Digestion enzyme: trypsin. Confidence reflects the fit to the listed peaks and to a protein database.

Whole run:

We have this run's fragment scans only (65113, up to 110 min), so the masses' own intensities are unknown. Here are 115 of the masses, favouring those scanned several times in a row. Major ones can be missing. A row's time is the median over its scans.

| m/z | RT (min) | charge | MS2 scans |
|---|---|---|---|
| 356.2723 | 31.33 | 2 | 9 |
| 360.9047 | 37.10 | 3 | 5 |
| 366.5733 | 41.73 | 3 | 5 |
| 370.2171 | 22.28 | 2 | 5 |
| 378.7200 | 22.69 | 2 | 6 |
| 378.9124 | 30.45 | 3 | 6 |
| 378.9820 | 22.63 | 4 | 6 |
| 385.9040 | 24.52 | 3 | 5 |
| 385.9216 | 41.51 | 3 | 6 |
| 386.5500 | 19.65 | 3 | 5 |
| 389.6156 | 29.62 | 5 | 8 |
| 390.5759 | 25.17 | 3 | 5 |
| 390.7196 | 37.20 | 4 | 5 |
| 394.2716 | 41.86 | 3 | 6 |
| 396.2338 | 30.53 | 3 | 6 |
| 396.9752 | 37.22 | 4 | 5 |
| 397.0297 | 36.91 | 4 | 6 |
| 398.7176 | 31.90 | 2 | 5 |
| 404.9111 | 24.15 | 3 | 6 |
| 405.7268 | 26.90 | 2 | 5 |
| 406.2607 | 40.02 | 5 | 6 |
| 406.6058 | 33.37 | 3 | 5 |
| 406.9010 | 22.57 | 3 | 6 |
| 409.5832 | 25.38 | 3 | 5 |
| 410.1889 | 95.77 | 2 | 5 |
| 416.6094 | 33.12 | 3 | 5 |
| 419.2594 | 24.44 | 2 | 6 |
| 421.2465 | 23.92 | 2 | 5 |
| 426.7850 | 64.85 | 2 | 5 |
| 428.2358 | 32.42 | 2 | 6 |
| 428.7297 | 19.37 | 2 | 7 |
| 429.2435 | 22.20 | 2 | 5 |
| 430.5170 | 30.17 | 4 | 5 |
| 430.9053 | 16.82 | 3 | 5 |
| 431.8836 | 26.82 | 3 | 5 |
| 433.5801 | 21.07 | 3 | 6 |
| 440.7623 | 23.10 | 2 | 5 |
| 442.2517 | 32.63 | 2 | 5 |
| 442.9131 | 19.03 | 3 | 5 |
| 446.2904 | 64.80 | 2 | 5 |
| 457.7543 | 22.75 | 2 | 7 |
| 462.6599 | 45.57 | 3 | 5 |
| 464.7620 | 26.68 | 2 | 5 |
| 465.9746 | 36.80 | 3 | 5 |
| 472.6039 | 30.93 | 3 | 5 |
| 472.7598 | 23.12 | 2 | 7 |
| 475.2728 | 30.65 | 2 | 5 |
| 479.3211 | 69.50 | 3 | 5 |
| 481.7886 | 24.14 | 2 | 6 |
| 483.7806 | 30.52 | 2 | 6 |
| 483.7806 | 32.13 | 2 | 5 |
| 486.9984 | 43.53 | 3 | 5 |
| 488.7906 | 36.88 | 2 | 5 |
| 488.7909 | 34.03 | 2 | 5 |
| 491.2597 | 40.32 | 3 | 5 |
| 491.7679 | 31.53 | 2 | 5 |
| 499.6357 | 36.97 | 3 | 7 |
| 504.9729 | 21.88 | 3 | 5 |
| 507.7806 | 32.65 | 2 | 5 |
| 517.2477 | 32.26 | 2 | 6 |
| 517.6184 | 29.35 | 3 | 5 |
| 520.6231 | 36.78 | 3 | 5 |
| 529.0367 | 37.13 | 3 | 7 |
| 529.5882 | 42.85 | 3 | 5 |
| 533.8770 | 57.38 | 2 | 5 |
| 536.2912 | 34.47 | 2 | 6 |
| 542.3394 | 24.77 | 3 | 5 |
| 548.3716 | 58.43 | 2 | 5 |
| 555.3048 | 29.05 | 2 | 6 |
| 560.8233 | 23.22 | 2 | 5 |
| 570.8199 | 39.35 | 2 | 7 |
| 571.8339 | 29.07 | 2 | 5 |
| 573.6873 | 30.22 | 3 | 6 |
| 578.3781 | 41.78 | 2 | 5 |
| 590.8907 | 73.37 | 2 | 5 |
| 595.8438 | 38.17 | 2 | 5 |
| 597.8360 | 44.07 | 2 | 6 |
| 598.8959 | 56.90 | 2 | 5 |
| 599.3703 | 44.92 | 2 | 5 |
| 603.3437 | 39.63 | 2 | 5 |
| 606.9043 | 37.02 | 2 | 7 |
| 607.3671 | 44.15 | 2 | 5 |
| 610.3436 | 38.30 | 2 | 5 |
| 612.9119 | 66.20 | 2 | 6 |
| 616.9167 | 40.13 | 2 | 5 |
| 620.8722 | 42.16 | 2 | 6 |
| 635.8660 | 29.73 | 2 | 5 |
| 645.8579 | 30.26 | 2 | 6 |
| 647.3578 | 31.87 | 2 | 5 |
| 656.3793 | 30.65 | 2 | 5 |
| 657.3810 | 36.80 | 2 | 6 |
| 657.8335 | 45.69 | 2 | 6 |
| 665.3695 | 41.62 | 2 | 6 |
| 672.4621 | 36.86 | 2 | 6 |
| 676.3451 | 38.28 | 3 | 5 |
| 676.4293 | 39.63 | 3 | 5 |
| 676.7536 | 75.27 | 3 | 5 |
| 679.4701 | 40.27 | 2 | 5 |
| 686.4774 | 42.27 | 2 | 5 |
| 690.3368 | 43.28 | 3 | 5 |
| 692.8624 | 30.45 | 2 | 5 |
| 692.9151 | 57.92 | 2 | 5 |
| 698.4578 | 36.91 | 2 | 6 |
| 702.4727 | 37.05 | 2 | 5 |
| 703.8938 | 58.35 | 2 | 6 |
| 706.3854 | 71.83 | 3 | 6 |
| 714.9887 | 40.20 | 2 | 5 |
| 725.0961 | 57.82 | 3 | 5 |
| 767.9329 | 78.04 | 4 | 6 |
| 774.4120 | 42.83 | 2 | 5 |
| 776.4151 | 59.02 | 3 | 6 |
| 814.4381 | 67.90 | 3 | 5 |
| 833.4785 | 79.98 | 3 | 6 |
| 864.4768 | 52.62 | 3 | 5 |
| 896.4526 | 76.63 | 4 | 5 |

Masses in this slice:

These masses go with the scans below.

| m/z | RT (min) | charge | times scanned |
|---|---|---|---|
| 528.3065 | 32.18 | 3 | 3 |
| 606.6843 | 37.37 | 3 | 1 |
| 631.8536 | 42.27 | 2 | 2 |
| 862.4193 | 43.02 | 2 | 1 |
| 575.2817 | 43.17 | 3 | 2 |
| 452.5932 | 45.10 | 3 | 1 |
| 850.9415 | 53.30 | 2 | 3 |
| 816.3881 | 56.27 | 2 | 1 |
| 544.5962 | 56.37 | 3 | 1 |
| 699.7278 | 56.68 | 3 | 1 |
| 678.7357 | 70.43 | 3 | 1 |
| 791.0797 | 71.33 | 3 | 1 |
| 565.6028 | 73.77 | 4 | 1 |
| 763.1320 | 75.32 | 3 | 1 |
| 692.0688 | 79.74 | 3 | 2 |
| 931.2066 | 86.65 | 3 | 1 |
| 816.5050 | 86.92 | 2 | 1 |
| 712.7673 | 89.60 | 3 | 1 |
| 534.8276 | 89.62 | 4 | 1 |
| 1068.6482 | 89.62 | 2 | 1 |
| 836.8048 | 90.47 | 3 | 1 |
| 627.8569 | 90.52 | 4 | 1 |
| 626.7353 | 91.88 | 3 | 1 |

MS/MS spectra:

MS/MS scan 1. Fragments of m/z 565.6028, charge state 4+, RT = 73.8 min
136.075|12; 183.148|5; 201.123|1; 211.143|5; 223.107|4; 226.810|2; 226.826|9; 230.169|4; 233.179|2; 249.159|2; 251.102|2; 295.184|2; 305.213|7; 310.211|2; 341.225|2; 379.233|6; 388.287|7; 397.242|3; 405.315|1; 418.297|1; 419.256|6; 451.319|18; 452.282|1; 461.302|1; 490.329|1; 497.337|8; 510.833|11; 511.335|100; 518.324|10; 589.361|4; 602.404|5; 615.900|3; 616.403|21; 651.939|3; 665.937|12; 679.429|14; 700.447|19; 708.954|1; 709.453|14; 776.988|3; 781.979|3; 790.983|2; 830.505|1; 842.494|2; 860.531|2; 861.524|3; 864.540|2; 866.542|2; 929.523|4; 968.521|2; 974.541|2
Likeliest peptide: (+304.21)-NVAK(+304.21)PLVSYIDK(+304.21) [0.99]
Fragment assignments: 136.075 [Y immonium], 183.148 [int PL-CO], 211.143 [int PL], 223.107 [int SY-CO], 251.102 [int SY], 305.213 [whole tag], 310.211 [int PLV], 397.242 [int PLVS], 419.256 [b1], 451.319 [y1], 490.329 [a2], 511.335 [b4++], 518.324 [b2], 589.361 [b3], 616.403 [b6++], 665.937 [b7++], 679.429 [y3], 700.447 [b8-H2O++], 709.453 [b8++], 781.979 [b9-H2O++], 790.983 [b9++], 842.494 [y4], 929.523 [y5]

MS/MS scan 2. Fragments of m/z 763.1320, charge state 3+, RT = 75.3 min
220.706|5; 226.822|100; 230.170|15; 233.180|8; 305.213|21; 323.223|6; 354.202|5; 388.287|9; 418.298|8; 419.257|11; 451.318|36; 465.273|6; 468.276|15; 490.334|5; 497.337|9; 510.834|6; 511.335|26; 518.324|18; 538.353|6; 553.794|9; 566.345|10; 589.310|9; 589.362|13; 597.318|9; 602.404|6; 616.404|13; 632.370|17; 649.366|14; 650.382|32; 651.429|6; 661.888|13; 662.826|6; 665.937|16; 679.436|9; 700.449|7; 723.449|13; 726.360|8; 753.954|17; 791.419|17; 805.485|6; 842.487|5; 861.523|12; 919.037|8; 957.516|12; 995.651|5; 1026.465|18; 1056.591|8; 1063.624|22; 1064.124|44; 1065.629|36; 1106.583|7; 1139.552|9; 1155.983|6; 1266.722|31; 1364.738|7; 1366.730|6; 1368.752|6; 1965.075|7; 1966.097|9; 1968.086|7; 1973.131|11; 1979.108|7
Compared with scan 1, this peptide measures about 27.99 Da heavier. The peaks in common include scan 1's b1, b2, b3, b4++, b6++, b7++, y1 and y4. Moved by the same mass, divided by the ion's charge: scan 1's b8++ to 723.449, y5 to 957.516.
Likeliest peptide: (+304.21)-NVAK(+304.21)PLVS(+27.99)YIDK(+304.21) [0.90]
Fragment assignments: 305.213 [whole tag], 419.257 [b1], 451.318 [y1], 490.334 [a2], 511.335 [b4++], 518.324 [b2], 566.345 [y2], 589.362 [b3], 616.404 [b6++], 665.937 [b7++], 723.449 [b8++], 842.487 [y4], 861.523 [b10++], 919.037 [b11++], 957.516 [y5], 1056.591 [y6], 1266.722 [y8]

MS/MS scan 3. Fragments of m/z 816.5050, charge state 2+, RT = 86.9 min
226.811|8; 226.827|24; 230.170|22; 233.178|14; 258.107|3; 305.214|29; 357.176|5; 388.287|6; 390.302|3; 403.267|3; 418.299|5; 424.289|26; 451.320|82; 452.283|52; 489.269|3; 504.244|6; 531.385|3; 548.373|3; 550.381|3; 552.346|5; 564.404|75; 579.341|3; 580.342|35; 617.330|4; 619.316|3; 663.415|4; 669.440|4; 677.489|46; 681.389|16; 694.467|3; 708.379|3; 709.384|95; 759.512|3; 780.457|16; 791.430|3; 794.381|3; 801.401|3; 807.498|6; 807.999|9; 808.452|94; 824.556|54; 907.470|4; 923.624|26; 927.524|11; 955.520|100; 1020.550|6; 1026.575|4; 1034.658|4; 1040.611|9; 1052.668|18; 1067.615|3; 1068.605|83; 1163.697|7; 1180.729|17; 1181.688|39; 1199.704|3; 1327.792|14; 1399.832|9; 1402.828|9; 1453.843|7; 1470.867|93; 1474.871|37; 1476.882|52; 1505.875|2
Likeliest peptide: (+304.21)-FQEVFILK(+304.21) [0.99]
Fragment assignments: 258.107 [int QE], 305.214 [whole tag], 357.176 [int QEV], 424.289 [a1], 451.320 [y1], 452.283 [b1], 489.269 [int EVFI], 504.244 [int QEVF], 552.346 [a2], 564.404 [y2], 580.342 [b2], 677.489 [y3], 681.389 [a3], 709.384 [b3], 780.457 [a4], 791.430 [b4-NH3], 807.498 [parent-H2O++], 807.999 [parent-NH3++], 808.452 [b4], 824.556 [y4], 923.624 [y5], 927.524 [a5], 955.520 [b5], 1034.658 [y6-H2O], 1040.611 [a6], 1052.668 [y6], 1068.605 [b6], 1180.729 [y7], 1181.688 [b7]

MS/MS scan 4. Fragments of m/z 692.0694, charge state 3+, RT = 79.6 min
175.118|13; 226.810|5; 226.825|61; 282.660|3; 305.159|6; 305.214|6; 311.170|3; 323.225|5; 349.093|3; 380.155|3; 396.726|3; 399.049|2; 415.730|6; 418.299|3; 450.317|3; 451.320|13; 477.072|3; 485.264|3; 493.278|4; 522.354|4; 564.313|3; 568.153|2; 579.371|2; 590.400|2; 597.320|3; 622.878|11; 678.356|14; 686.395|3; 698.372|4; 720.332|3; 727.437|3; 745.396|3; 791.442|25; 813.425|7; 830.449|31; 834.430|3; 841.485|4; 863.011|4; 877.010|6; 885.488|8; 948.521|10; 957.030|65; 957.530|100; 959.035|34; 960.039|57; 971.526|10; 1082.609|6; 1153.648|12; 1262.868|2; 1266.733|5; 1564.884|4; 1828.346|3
Likeliest peptide: (+304.21)-GMAGGLIAIRPPVGSAFR [0.99]
Fragment assignments: 175.118 [y1], 305.159 [y2-NH3], 305.214 [whole tag], 415.730 [y8++], 485.264 [y9-NH3++], 493.278 [b2], 564.313 [b3], 622.878 [b10++], 678.356 [b5], 686.395 [parent-NH3+++], 727.437 [y14++], 791.442 [b6], 813.425 [y8-NH3], 830.449 [y8], 841.485 [b15++], 877.010 [b16++], 1082.609 [y10-NH3], 1153.648 [y11-NH3], 1266.733 [y12-NH3], 1564.884 [y16-NH3]

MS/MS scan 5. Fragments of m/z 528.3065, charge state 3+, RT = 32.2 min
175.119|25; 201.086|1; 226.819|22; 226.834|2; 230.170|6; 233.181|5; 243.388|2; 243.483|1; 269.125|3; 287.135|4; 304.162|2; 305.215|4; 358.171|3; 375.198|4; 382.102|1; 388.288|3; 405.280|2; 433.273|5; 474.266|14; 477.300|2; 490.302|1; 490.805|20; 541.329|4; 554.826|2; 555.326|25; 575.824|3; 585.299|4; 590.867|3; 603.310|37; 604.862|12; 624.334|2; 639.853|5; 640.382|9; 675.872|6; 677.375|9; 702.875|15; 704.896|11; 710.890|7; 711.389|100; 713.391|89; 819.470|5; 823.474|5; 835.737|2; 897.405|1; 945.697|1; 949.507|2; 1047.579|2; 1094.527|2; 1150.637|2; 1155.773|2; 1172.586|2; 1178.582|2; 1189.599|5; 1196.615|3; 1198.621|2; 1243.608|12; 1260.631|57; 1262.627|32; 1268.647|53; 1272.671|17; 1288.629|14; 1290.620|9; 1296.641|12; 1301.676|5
Likeliest peptide: (+304.21)-QK(+304.21)DEVAER [0.99]
Fragment assignments: 175.119 [y1], 287.135 [y2-NH3], 304.162 [y2], 305.215 [whole tag], 358.171 [y3-NH3], 375.198 [y3], 405.280 [a1], 433.273 [b1], 474.266 [y4], 490.805 [b3++], 555.326 [b4++], 575.824 [y7++], 585.299 [y5-H2O], 603.310 [y5], 604.862 [b5++], 640.382 [b6++], 677.375 [int K(+304.21)DE], 704.896 [b7++], 1150.637 [y7]

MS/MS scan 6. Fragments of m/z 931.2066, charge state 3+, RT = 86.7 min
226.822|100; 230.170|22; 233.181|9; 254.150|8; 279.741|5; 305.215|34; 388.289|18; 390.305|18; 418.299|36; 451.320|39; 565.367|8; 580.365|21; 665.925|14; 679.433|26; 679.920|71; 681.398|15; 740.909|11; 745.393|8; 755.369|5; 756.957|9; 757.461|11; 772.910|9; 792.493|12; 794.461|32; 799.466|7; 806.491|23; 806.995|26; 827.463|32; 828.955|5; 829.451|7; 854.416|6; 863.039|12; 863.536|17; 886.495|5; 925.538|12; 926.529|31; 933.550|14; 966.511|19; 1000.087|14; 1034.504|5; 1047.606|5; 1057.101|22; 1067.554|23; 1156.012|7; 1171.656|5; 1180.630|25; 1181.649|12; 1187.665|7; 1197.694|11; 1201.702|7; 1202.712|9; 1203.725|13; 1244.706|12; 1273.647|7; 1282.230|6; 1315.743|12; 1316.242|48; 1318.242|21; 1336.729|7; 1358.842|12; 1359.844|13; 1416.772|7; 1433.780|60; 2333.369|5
Likeliest peptide: (+304.21)-IFDFVK(+304.21)PGVITGDDVQ(+0.98)K(+304.21) [0.99]
Fragment assignments: 254.150 [int PGV], 305.215 [whole tag], 390.305 [a1], 418.299 [b1], 451.320 [y1], 565.367 [b2], 580.365 [y2], 679.433 [y3], 679.920 [b6++], 756.957 [b8++], 757.461 [b8++ M+1], 794.461 [y4], 799.466 [a4], 806.491 [b9++], 806.995 [b9++ M+1], 827.463 [b4], 863.039 [b10++], 863.536 [b10++ M+1], 925.538 [parent-NH3+++], 926.529 [b5], 933.550 [y12++], 966.511 [y6], 1047.606 [y14-H2O++], 1057.101 [b14++], 1067.554 [y7], 1180.630 [y8], 1187.665 [y16++], 1336.729 [y10], 1358.842 [b6], 1359.844 [b6 M+1], 1416.772 [y11-NH3], 1433.780 [y11]

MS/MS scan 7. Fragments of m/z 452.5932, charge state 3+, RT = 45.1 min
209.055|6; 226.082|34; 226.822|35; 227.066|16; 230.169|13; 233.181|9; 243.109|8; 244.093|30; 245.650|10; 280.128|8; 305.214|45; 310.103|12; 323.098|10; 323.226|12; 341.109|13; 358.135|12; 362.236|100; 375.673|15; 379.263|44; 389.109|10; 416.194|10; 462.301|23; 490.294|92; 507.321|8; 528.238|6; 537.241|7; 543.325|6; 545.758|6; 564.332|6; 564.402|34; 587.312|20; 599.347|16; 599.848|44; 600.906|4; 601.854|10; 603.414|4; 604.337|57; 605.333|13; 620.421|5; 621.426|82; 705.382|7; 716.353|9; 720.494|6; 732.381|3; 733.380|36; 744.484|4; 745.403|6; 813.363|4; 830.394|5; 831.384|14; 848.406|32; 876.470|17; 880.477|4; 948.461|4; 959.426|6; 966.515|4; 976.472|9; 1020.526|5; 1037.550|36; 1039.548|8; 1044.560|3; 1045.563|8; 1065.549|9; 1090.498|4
Likeliest peptide: not identified
A peptide near this m/z would explain some peaks: (+304.21)-GQNEDQNVGIK(+304.21)/4 at m/z 453.25, with 490.294 [b2], 564.402 [y2], 604.337 [b3], 621.426 [y3], 720.494 [y4], 733.380 [b4], 848.406 [b5], 976.472 [b6]

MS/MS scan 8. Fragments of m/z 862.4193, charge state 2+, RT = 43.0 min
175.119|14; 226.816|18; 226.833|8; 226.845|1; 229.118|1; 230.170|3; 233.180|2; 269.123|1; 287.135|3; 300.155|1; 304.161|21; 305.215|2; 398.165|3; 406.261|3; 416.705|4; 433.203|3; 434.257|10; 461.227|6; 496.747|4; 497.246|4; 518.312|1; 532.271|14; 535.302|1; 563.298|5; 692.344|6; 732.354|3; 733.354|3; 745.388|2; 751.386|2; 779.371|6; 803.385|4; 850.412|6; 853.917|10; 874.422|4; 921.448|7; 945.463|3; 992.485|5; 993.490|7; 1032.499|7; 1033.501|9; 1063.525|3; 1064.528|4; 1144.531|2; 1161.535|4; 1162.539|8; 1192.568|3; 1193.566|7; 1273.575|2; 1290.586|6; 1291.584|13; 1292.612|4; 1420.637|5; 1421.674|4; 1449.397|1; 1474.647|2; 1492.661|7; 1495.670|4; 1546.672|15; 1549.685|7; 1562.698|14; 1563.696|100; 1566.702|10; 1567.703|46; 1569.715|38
Likeliest peptide: (+304.21)-EEESAAAAEVEER [0.99]
Fragment assignments: 175.119 [y1], 287.135 [y2-NH3], 300.155 [int AEV], 304.161 [y2], 305.215 [whole tag], 406.261 [a1], 433.203 [y3], 434.257 [b1], 532.271 [y4], 535.302 [a2], 563.298 [b2], 692.344 [b3], 732.354 [y6], 779.371 [b4], 803.385 [y7], 850.412 [b5], 853.917 [parent-NH3++], 874.422 [y8], 921.448 [b6], 945.463 [y9], 992.485 [b7], 1032.499 [y10], 1033.501 [y10 M+1], 1063.525 [b8], 1064.528 [b8 M+1], 1161.535 [y11], 1192.568 [b9], 1290.586 [y12]

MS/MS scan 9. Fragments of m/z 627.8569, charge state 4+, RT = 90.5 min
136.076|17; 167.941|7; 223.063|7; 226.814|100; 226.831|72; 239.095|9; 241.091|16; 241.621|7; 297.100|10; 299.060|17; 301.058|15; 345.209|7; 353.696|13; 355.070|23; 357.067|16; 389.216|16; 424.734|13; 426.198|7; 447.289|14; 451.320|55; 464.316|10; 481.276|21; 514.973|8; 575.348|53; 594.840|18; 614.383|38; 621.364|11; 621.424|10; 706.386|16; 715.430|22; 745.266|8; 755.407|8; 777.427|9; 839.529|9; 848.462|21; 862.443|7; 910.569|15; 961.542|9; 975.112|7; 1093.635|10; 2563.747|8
Likeliest peptide: (+304.21)-AAQMAALNLSEIYLTYK(+304.21) [0.99]
Fragment assignments: 136.076 [Y immonium], 447.289 [b2], 451.320 [y1], 575.348 [b3], 614.383 [y2], 706.386 [b4], 715.430 [y3], 777.427 [b5], 848.462 [b6], 961.542 [b7]

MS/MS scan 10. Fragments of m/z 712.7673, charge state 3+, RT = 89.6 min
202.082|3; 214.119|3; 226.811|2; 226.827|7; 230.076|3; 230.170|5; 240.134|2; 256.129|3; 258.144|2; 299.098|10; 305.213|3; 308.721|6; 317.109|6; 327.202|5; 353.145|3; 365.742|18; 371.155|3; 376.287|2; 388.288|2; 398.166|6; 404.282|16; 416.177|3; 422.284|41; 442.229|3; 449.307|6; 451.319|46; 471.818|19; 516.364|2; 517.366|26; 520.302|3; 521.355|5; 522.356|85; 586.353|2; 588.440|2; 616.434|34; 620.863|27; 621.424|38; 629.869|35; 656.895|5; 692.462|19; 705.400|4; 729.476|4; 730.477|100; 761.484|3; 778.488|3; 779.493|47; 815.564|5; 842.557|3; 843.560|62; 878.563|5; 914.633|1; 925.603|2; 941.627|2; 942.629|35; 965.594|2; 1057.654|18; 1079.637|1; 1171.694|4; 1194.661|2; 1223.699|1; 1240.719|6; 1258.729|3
Likeliest peptide: (+304.21)-VLVNLVDNSVSAVAK(+304.21) [0.60]; or (+304.21)-VIVNLVDNSVSAVAK(+304.21) [0.35]
Fragment assignments, taking the likeliest candidate: 202.082 [int NS], 214.119 [int VN], 230.076 [int DN], 240.134 [int VSA-H2O], 258.144 [int VSA], 299.098 [int DNS-H2O], 305.213 [whole tag], 317.109 [int DNS], 327.202 [int LVN], 376.287 [a1], 404.282 [b1], 416.177 [int VDNS], 442.229 [int NLVD], 451.319 [y1], 517.366 [b2], 522.356 [y2], 588.440 [a3], 616.434 [b3], 621.424 [y3], 692.462 [y4], 730.477 [b4], 761.484 [y5-H2O], 779.493 [y5], 815.564 [a5], 843.560 [b5], 878.563 [y6], 914.633 [a6], 925.603 [b6-NH3], 942.629 [b6], 965.594 [y7], 1057.654 [b7], 1079.637 [y8], 1171.694 [b8], 1194.661 [y9], 1240.719 [b9-H2O], 1258.729 [b9]

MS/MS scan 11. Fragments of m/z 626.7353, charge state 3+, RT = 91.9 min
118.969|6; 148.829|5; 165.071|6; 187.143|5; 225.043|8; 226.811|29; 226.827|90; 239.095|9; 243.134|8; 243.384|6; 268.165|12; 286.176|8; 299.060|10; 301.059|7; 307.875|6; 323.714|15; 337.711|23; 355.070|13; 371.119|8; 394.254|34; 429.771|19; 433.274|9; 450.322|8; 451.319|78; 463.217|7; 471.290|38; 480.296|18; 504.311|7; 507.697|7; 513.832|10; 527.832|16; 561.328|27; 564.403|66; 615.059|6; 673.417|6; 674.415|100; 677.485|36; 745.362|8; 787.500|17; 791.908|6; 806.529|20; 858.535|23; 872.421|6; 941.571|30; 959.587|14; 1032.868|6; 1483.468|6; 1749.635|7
Likeliest peptide: (+304.21)-QAGILATIELLK(+304.21) [0.99]
Fragment assignments: 243.134 [int IE], 268.165 [int LAT-H2O], 286.176 [int LAT], 433.274 [b1], 451.319 [y1], 504.311 [b2], 561.328 [b3], 564.403 [y2], 674.415 [b4], 677.485 [y3], 787.500 [b5], 806.529 [y4], 858.535 [b6], 941.571 [b7-H2O], 959.587 [b7]

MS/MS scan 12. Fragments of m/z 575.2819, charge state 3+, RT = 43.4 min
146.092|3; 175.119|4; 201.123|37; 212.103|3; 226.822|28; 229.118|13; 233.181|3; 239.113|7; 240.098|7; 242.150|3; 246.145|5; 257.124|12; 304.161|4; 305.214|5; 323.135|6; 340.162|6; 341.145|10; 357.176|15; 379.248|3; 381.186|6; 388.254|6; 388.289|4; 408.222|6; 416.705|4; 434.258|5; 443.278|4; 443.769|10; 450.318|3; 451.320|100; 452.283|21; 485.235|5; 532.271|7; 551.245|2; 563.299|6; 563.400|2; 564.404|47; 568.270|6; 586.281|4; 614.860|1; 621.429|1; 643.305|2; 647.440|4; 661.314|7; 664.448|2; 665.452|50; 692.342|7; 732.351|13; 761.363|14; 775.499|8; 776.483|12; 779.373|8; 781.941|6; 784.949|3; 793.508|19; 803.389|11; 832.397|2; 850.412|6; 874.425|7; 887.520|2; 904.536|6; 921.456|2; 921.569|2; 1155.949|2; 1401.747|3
The same neutral mass as scan 8, in a different charge state and at about the same time. Recurring here: scan 8's b5, b6, y1, y2, y4, y6, y7 and y8.
Likeliest peptide: (+304.21)-EEESAAAAEVEER [0.99]
Fragment assignments: 175.119 [y1], 304.161 [y2], 305.214 [whole tag], 434.258 [b1], 532.271 [y4], 563.299 [b2], 643.305 [y5-H2O], 661.314 [y5], 692.342 [b3], 732.351 [y6], 761.363 [b4-H2O], 779.373 [b4], 803.389 [y7], 832.397 [b5-H2O], 850.412 [b5], 874.425 [y8], 921.456 [b6]

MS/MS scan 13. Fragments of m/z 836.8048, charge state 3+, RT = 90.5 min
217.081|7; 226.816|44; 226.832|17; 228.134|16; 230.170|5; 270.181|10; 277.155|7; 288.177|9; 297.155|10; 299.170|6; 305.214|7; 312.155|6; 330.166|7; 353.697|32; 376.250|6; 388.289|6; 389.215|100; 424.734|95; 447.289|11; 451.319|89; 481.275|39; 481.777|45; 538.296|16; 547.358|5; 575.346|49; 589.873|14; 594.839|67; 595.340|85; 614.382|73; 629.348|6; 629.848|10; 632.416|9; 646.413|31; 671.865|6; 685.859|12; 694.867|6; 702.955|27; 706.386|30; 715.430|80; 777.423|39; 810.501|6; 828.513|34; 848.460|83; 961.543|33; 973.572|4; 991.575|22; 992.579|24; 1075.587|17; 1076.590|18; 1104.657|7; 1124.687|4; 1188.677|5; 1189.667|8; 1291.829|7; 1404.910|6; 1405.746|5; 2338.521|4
The same neutral mass as scan 9, in a different charge state and at about the same time. Recurring here: that scan's b3, b4, b5, b6, b7, y1, y2 and y3.
Likeliest peptide: (+304.21)-AAQMAALNLSEIYLTYK(+304.21) [0.99]
Fragment assignments: 217.081 [int SE], 228.134 [int LN], 277.155 [int IY], 299.170 [int ALN], 305.214 [whole tag], 312.155 [int LSE-H2O], 330.166 [int LSE], 376.250 [b1], 447.289 [b2], 451.319 [y1], 575.346 [b3], 614.382 [y2], 706.386 [b4], 715.430 [y3], 777.423 [b5], 810.501 [y4-H2O], 828.513 [y4], 848.460 [b6], 961.543 [b7], 973.572 [y5-H2O], 991.575 [y5], 992.579 [y5 M+1], 1075.587 [b8], 1076.590 [b8 M+1], 1104.657 [y6], 1188.677 [b9]

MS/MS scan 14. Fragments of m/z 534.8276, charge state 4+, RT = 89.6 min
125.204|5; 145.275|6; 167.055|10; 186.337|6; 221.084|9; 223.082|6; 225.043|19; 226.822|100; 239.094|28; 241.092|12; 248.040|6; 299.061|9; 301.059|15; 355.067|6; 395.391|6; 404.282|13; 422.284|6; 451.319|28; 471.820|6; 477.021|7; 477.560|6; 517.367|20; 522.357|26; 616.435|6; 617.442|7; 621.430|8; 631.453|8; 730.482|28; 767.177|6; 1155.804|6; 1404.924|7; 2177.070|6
Likeliest peptide: (+304.21)-VLVNLVDNSVSAVAK(+304.21) [0.60]; or (+304.21)-VIVNLVDNSVSAVAK(+304.21) [0.35]
Fragment assignments, taking the likeliest candidate: 404.282 [b1], 451.319 [y1], 517.367 [b2], 522.357 [y2], 616.435 [b3], 621.430 [y3], 730.482 [b4]

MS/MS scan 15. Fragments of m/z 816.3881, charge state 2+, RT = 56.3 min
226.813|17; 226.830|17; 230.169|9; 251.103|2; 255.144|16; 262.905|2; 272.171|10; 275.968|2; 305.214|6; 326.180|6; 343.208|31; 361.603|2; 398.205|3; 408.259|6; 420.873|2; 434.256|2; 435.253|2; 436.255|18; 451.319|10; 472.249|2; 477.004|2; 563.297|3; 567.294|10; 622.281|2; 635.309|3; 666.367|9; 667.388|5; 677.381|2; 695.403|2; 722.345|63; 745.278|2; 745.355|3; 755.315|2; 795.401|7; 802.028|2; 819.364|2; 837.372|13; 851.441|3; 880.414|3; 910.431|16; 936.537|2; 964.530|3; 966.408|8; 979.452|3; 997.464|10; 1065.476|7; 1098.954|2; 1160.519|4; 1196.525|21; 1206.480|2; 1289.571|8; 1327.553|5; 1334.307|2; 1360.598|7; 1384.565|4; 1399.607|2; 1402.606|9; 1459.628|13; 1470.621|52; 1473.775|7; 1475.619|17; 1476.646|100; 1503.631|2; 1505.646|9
Likeliest peptide: (+304.21)-MMVEDSYEAPR [0.99]
Fragment assignments: 251.103 [int SY], 255.144 [y2-NH3], 272.171 [y2], 305.214 [whole tag], 326.180 [y3-NH3], 343.208 [y3], 408.259 [a1], 436.255 [b1], 472.249 [y4], 567.294 [b2], 635.309 [y5], 666.367 [b3], 722.345 [y6], 795.401 [b4], 819.364 [y7-H2O], 837.372 [y7], 910.431 [b5], 966.408 [y8], 979.452 [b6-H2O], 997.464 [b6], 1065.476 [y9], 1160.519 [b7], 1196.525 [y10], 1289.571 [b8], 1360.598 [b9]

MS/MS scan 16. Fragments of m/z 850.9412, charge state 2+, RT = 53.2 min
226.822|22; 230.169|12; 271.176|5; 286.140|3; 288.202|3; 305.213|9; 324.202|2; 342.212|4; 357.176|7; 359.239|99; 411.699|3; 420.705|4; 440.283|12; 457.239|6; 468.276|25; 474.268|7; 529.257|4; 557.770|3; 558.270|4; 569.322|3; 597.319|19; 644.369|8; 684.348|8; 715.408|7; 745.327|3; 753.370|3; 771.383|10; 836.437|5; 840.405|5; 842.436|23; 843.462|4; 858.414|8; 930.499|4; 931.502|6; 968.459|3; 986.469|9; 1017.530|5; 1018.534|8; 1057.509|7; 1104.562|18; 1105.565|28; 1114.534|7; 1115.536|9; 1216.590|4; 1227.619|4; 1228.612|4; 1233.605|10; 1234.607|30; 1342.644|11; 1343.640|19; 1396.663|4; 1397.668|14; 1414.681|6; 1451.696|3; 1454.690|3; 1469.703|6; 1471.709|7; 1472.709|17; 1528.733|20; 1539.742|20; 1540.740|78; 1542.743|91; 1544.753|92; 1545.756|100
Likeliest peptide: (+304.21)-YESSSQAGLDAIR [0.99]
Fragment assignments: 271.176 [y2-NH3], 286.140 [int GLD], 288.202 [y2], 305.213 [whole tag], 342.212 [y3-NH3], 357.176 [int AGLD], 359.239 [y3], 440.283 [a1], 457.239 [y4-NH3], 468.276 [b1], 474.268 [y4], 569.322 [a2], 597.319 [b2], 644.369 [y6], 684.348 [b3], 715.408 [y7], 753.370 [b4-H2O], 771.383 [b4], 840.405 [b5-H2O], 843.462 [y8], 858.414 [b5], 930.499 [y9], 968.459 [b6-H2O], 986.469 [b6], 1017.530 [y10], 1057.509 [b7], 1104.562 [y11], 1114.534 [b8], 1115.536 [b8 M+1], 1227.619 [b9], 1228.612 [b9 M+1], 1233.605 [y12], 1342.644 [b10], 1396.663 [b11-NH3]

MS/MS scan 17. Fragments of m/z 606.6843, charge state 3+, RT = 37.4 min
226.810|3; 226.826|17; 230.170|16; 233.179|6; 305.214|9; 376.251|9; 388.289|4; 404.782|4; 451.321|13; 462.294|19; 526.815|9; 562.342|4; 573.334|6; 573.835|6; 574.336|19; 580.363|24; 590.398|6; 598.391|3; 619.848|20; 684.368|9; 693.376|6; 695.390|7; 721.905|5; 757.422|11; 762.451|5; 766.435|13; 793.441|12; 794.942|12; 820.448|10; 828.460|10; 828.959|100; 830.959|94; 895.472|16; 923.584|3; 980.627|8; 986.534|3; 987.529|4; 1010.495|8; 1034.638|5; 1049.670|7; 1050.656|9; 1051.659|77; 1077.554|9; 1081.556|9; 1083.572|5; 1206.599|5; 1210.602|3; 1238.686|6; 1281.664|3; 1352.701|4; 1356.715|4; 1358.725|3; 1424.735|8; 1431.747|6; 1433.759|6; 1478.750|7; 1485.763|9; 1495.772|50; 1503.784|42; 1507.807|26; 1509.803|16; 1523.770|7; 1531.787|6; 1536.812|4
Likeliest peptide: (+304.21)-AK(+304.21)DEADEK(+304.21) [0.99]
Fragment assignments: 305.214 [whole tag], 376.251 [b1], 404.782 [b2++], 451.321 [y1], 462.294 [b3++], 526.815 [b4++], 562.342 [b5++], 580.363 [y2], 619.848 [b6++], 684.368 [b7++], 695.390 [y3], 721.905 [y7++], 766.435 [y4], 895.472 [y5], 923.584 [b3], 1010.495 [y6], 1238.686 [b6]

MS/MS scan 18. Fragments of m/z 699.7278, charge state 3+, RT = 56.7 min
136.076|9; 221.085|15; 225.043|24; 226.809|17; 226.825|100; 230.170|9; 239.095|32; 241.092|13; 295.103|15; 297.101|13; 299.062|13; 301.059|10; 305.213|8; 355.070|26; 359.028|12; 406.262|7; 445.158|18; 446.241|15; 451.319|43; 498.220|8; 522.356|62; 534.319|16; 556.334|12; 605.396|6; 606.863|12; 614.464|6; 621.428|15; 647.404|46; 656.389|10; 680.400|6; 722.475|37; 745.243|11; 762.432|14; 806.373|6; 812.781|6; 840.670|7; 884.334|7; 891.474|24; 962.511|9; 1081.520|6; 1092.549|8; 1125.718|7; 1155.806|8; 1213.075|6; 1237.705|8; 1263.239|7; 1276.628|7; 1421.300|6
Likeliest peptide: (+304.21)-TQLN(+0.98)EAEANVTVAK(+304.21) [0.99]
Fragment assignments: 305.213 [whole tag], 406.262 [b1], 445.158 [int N(+0.98)EAE], 451.319 [y1], 522.356 [y2], 534.319 [b2], 621.428 [y3], 647.404 [b3], 722.475 [y4], 762.432 [b4], 891.474 [b5], 962.511 [b6], 1276.628 [b9]

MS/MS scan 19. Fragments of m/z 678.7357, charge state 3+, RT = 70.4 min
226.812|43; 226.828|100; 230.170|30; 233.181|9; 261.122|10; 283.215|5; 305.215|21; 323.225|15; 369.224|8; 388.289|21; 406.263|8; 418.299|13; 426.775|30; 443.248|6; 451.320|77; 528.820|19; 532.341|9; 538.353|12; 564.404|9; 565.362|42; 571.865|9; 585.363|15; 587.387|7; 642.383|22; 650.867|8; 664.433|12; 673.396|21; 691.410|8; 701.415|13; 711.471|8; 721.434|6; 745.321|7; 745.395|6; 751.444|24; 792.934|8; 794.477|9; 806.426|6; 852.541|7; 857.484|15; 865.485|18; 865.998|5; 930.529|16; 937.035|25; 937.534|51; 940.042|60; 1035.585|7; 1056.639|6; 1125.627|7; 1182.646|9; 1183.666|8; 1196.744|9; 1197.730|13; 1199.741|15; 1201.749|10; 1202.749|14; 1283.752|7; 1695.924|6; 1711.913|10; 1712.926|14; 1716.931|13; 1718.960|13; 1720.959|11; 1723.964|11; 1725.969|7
Likeliest peptide: (+304.21)-K(+304.21)DFGLNWNK(+304.21) [0.99]
Fragment assignments: 305.215 [whole tag], 426.775 [b2++], 451.320 [y1], 528.820 [b4++], 565.362 [y2], 585.363 [b5++], 642.383 [b6++], 751.444 [y3], 852.541 [b2], 865.485 [y4], 1035.585 [y6], 1056.639 [b4], 1283.752 [b6]

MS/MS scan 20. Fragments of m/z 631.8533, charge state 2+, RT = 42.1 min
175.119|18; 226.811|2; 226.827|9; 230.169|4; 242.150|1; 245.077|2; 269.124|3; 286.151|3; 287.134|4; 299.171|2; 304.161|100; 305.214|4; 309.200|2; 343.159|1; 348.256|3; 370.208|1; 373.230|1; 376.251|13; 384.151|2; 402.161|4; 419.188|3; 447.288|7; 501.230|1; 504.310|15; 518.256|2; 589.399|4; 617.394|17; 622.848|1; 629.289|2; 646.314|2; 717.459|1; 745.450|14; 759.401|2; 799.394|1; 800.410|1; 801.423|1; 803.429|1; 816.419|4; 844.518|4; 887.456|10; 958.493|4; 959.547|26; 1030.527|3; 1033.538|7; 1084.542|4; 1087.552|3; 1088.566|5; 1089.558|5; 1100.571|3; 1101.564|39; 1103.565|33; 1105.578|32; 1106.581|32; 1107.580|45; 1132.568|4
Likeliest peptide: (+304.21)-AAGIQVDER [0.99]
Fragment assignments: 175.119 [y1], 242.150 [int IQ], 245.077 [int DE], 286.151 [y2-H2O], 287.134 [y2-NH3], 299.171 [int GIQ], 304.161 [y2], 305.214 [whole tag], 343.159 [int QVD], 348.256 [a1], 370.208 [int AGIQ], 376.251 [b1], 402.161 [y3-NH3], 419.188 [y3], 447.288 [b2], 501.230 [y4-NH3], 504.310 [b3], 518.256 [y4], 589.399 [a4], 617.394 [b4], 622.848 [parent-H2O++], 629.289 [y5-NH3], 646.314 [y5], 717.459 [a5], 745.450 [b5], 759.401 [y6], 799.394 [y7-NH3], 816.419 [y7], 844.518 [b6], 887.456 [y8], 959.547 [b7]

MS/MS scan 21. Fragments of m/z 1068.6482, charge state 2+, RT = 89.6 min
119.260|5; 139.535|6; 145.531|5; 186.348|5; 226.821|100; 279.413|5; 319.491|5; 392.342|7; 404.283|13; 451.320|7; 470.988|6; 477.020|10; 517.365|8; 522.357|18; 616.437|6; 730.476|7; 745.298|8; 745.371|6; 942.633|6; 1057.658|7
Likeliest peptide: (+304.21)-VLVNLVDNSVSAVAK(+304.21) [0.60]; or (+304.21)-VIVNLVDNSVSAVAK(+304.21) [0.35]
Fragment assignments, taking the likeliest candidate: 404.283 [b1], 451.320 [y1], 517.365 [b2], 522.357 [y2], 616.437 [b3], 730.476 [b4], 942.633 [b6], 1057.658 [b7]

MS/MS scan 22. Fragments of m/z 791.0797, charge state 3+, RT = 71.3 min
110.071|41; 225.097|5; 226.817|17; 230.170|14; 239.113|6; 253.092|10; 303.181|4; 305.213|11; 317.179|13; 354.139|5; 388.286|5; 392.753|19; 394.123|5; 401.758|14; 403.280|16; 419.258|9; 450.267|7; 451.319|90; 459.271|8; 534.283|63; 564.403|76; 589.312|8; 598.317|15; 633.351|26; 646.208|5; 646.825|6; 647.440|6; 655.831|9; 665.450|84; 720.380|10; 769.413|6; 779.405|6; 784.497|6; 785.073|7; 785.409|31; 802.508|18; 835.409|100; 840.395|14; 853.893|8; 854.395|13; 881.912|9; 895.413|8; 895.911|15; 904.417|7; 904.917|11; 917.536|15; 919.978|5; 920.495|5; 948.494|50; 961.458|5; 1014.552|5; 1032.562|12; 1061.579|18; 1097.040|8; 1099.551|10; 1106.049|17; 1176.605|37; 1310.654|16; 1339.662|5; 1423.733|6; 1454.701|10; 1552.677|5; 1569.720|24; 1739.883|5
Likeliest peptide: (+304.21)-NDVSDLIDYDDHTLK(+304.21) [0.99]
Fragment assignments: 110.071 [H immonium], 225.097 [int DH-CO], 239.113 [int HT], 253.092 [int DH], 305.213 [whole tag], 354.139 [int DHT], 392.753 [y4-H2O++], 394.123 [int DYD], 401.758 [y4++], 419.258 [b1], 450.267 [y5-H2O++], 451.319 [y1], 459.271 [y5++], 534.283 [b2], 564.403 [y2], 589.312 [y7-H2O++], 598.317 [y7++], 633.351 [b3], 646.825 [y8-H2O++], 647.440 [y3-H2O], 655.831 [y8++], 665.450 [y3], 720.380 [b4], 784.497 [y4-H2O], 785.073 [parent-H2O+++], 785.409 [parent-NH3+++], 802.508 [y4], 835.409 [b5], 853.893 [b12++], 854.395 [b12++ M+1], 895.413 [b13-H2O++], 895.911 [b13-NH3++], 904.417 [b13++], 904.917 [b13++ M+1], 917.536 [y5], 920.495 [a6], 948.494 [b6], 1014.552 [y6-H2O], 1032.562 [y6], 1061.579 [b7], 1176.605 [b8], 1310.654 [y8], 1339.662 [b9], 1423.733 [y9], 1454.701 [b10], 1569.720 [b11]

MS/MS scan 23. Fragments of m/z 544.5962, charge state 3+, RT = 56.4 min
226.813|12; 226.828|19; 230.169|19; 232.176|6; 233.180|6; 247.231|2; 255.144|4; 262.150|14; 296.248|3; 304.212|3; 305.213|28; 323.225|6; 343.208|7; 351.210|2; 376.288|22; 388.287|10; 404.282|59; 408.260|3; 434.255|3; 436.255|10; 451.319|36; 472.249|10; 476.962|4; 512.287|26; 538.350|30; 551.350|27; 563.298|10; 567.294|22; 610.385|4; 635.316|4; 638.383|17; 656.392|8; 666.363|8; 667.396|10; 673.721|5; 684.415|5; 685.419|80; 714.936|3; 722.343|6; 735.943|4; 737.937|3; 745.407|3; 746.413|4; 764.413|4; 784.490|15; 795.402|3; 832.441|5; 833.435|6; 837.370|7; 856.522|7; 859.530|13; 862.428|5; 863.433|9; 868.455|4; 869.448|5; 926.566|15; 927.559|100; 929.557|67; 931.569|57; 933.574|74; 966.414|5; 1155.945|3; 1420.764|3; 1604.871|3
The same neutral mass as scan 15, in a different charge state and at about the same time. Shared peaks include scan 15's b3, b4, y3, y4, y5, y6, y7 and y8.
Likeliest peptide: (+304.21)-MMVEDSYEAPR [0.90]
Fragment assignments: 255.144 [y2-NH3], 305.213 [whole tag], 343.208 [y3], 408.260 [a1], 436.255 [b1], 472.249 [y4], 567.294 [b2], 635.316 [y5], 666.363 [b3], 722.343 [y6], 795.402 [b4], 837.370 [y7], 966.414 [y8]

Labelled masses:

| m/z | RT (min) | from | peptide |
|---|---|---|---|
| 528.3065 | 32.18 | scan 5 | (+304.21)-QK(+304.21)DEVAER |
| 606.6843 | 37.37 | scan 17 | (+304.21)-AK(+304.21)DEADEK(+304.21) |
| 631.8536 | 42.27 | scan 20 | (+304.21)-AAGIQVDER |
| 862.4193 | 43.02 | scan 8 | (+304.21)-EEESAAAAEVEER |
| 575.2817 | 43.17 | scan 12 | (+304.21)-EEESAAAAEVEER |
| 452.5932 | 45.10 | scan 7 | unassigned |
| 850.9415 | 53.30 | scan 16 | (+304.21)-YESSSQAGLDAIR |
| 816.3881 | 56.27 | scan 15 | (+304.21)-MMVEDSYEAPR |
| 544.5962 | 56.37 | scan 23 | (+304.21)-MMVEDSYEAPR |
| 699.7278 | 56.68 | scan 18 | (+304.21)-TQLN(+0.98)EAEANVTVAK(+304.21) |
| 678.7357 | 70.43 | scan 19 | (+304.21)-K(+304.21)DFGLNWNK(+304.21) |
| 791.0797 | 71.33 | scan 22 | (+304.21)-NDVSDLIDYDDHTLK(+304.21) |
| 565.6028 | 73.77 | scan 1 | (+304.21)-NVAK(+304.21)PLVSYIDK(+304.21) |
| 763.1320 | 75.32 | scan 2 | (+304.21)-NVAK(+304.21)PLVS(+27.99)YIDK(+304.21) |
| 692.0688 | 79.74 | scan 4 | (+304.21)-GMAGGLIAIRPPVGSAFR |
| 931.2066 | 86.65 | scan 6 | (+304.21)-IFDFVK(+304.21)PGVITGDDVQ(+0.98)K(+304.21) |
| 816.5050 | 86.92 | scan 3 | (+304.21)-FQEVFILK(+304.21) |
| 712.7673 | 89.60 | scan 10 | (+304.21)-VLVNLVDNSVSAVAK(+304.21) (I or L uncertain) |
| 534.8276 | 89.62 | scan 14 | (+304.21)-VLVNLVDNSVSAVAK(+304.21) (I or L uncertain) |
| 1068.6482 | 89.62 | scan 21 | (+304.21)-VLVNLVDNSVSAVAK(+304.21) (I or L uncertain) |
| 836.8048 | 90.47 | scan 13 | (+304.21)-AAQMAALNLSEIYLTYK(+304.21) |
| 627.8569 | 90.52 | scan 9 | (+304.21)-AAQMAALNLSEIYLTYK(+304.21) |
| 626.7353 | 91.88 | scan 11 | (+304.21)-QAGILATIELLK(+304.21) |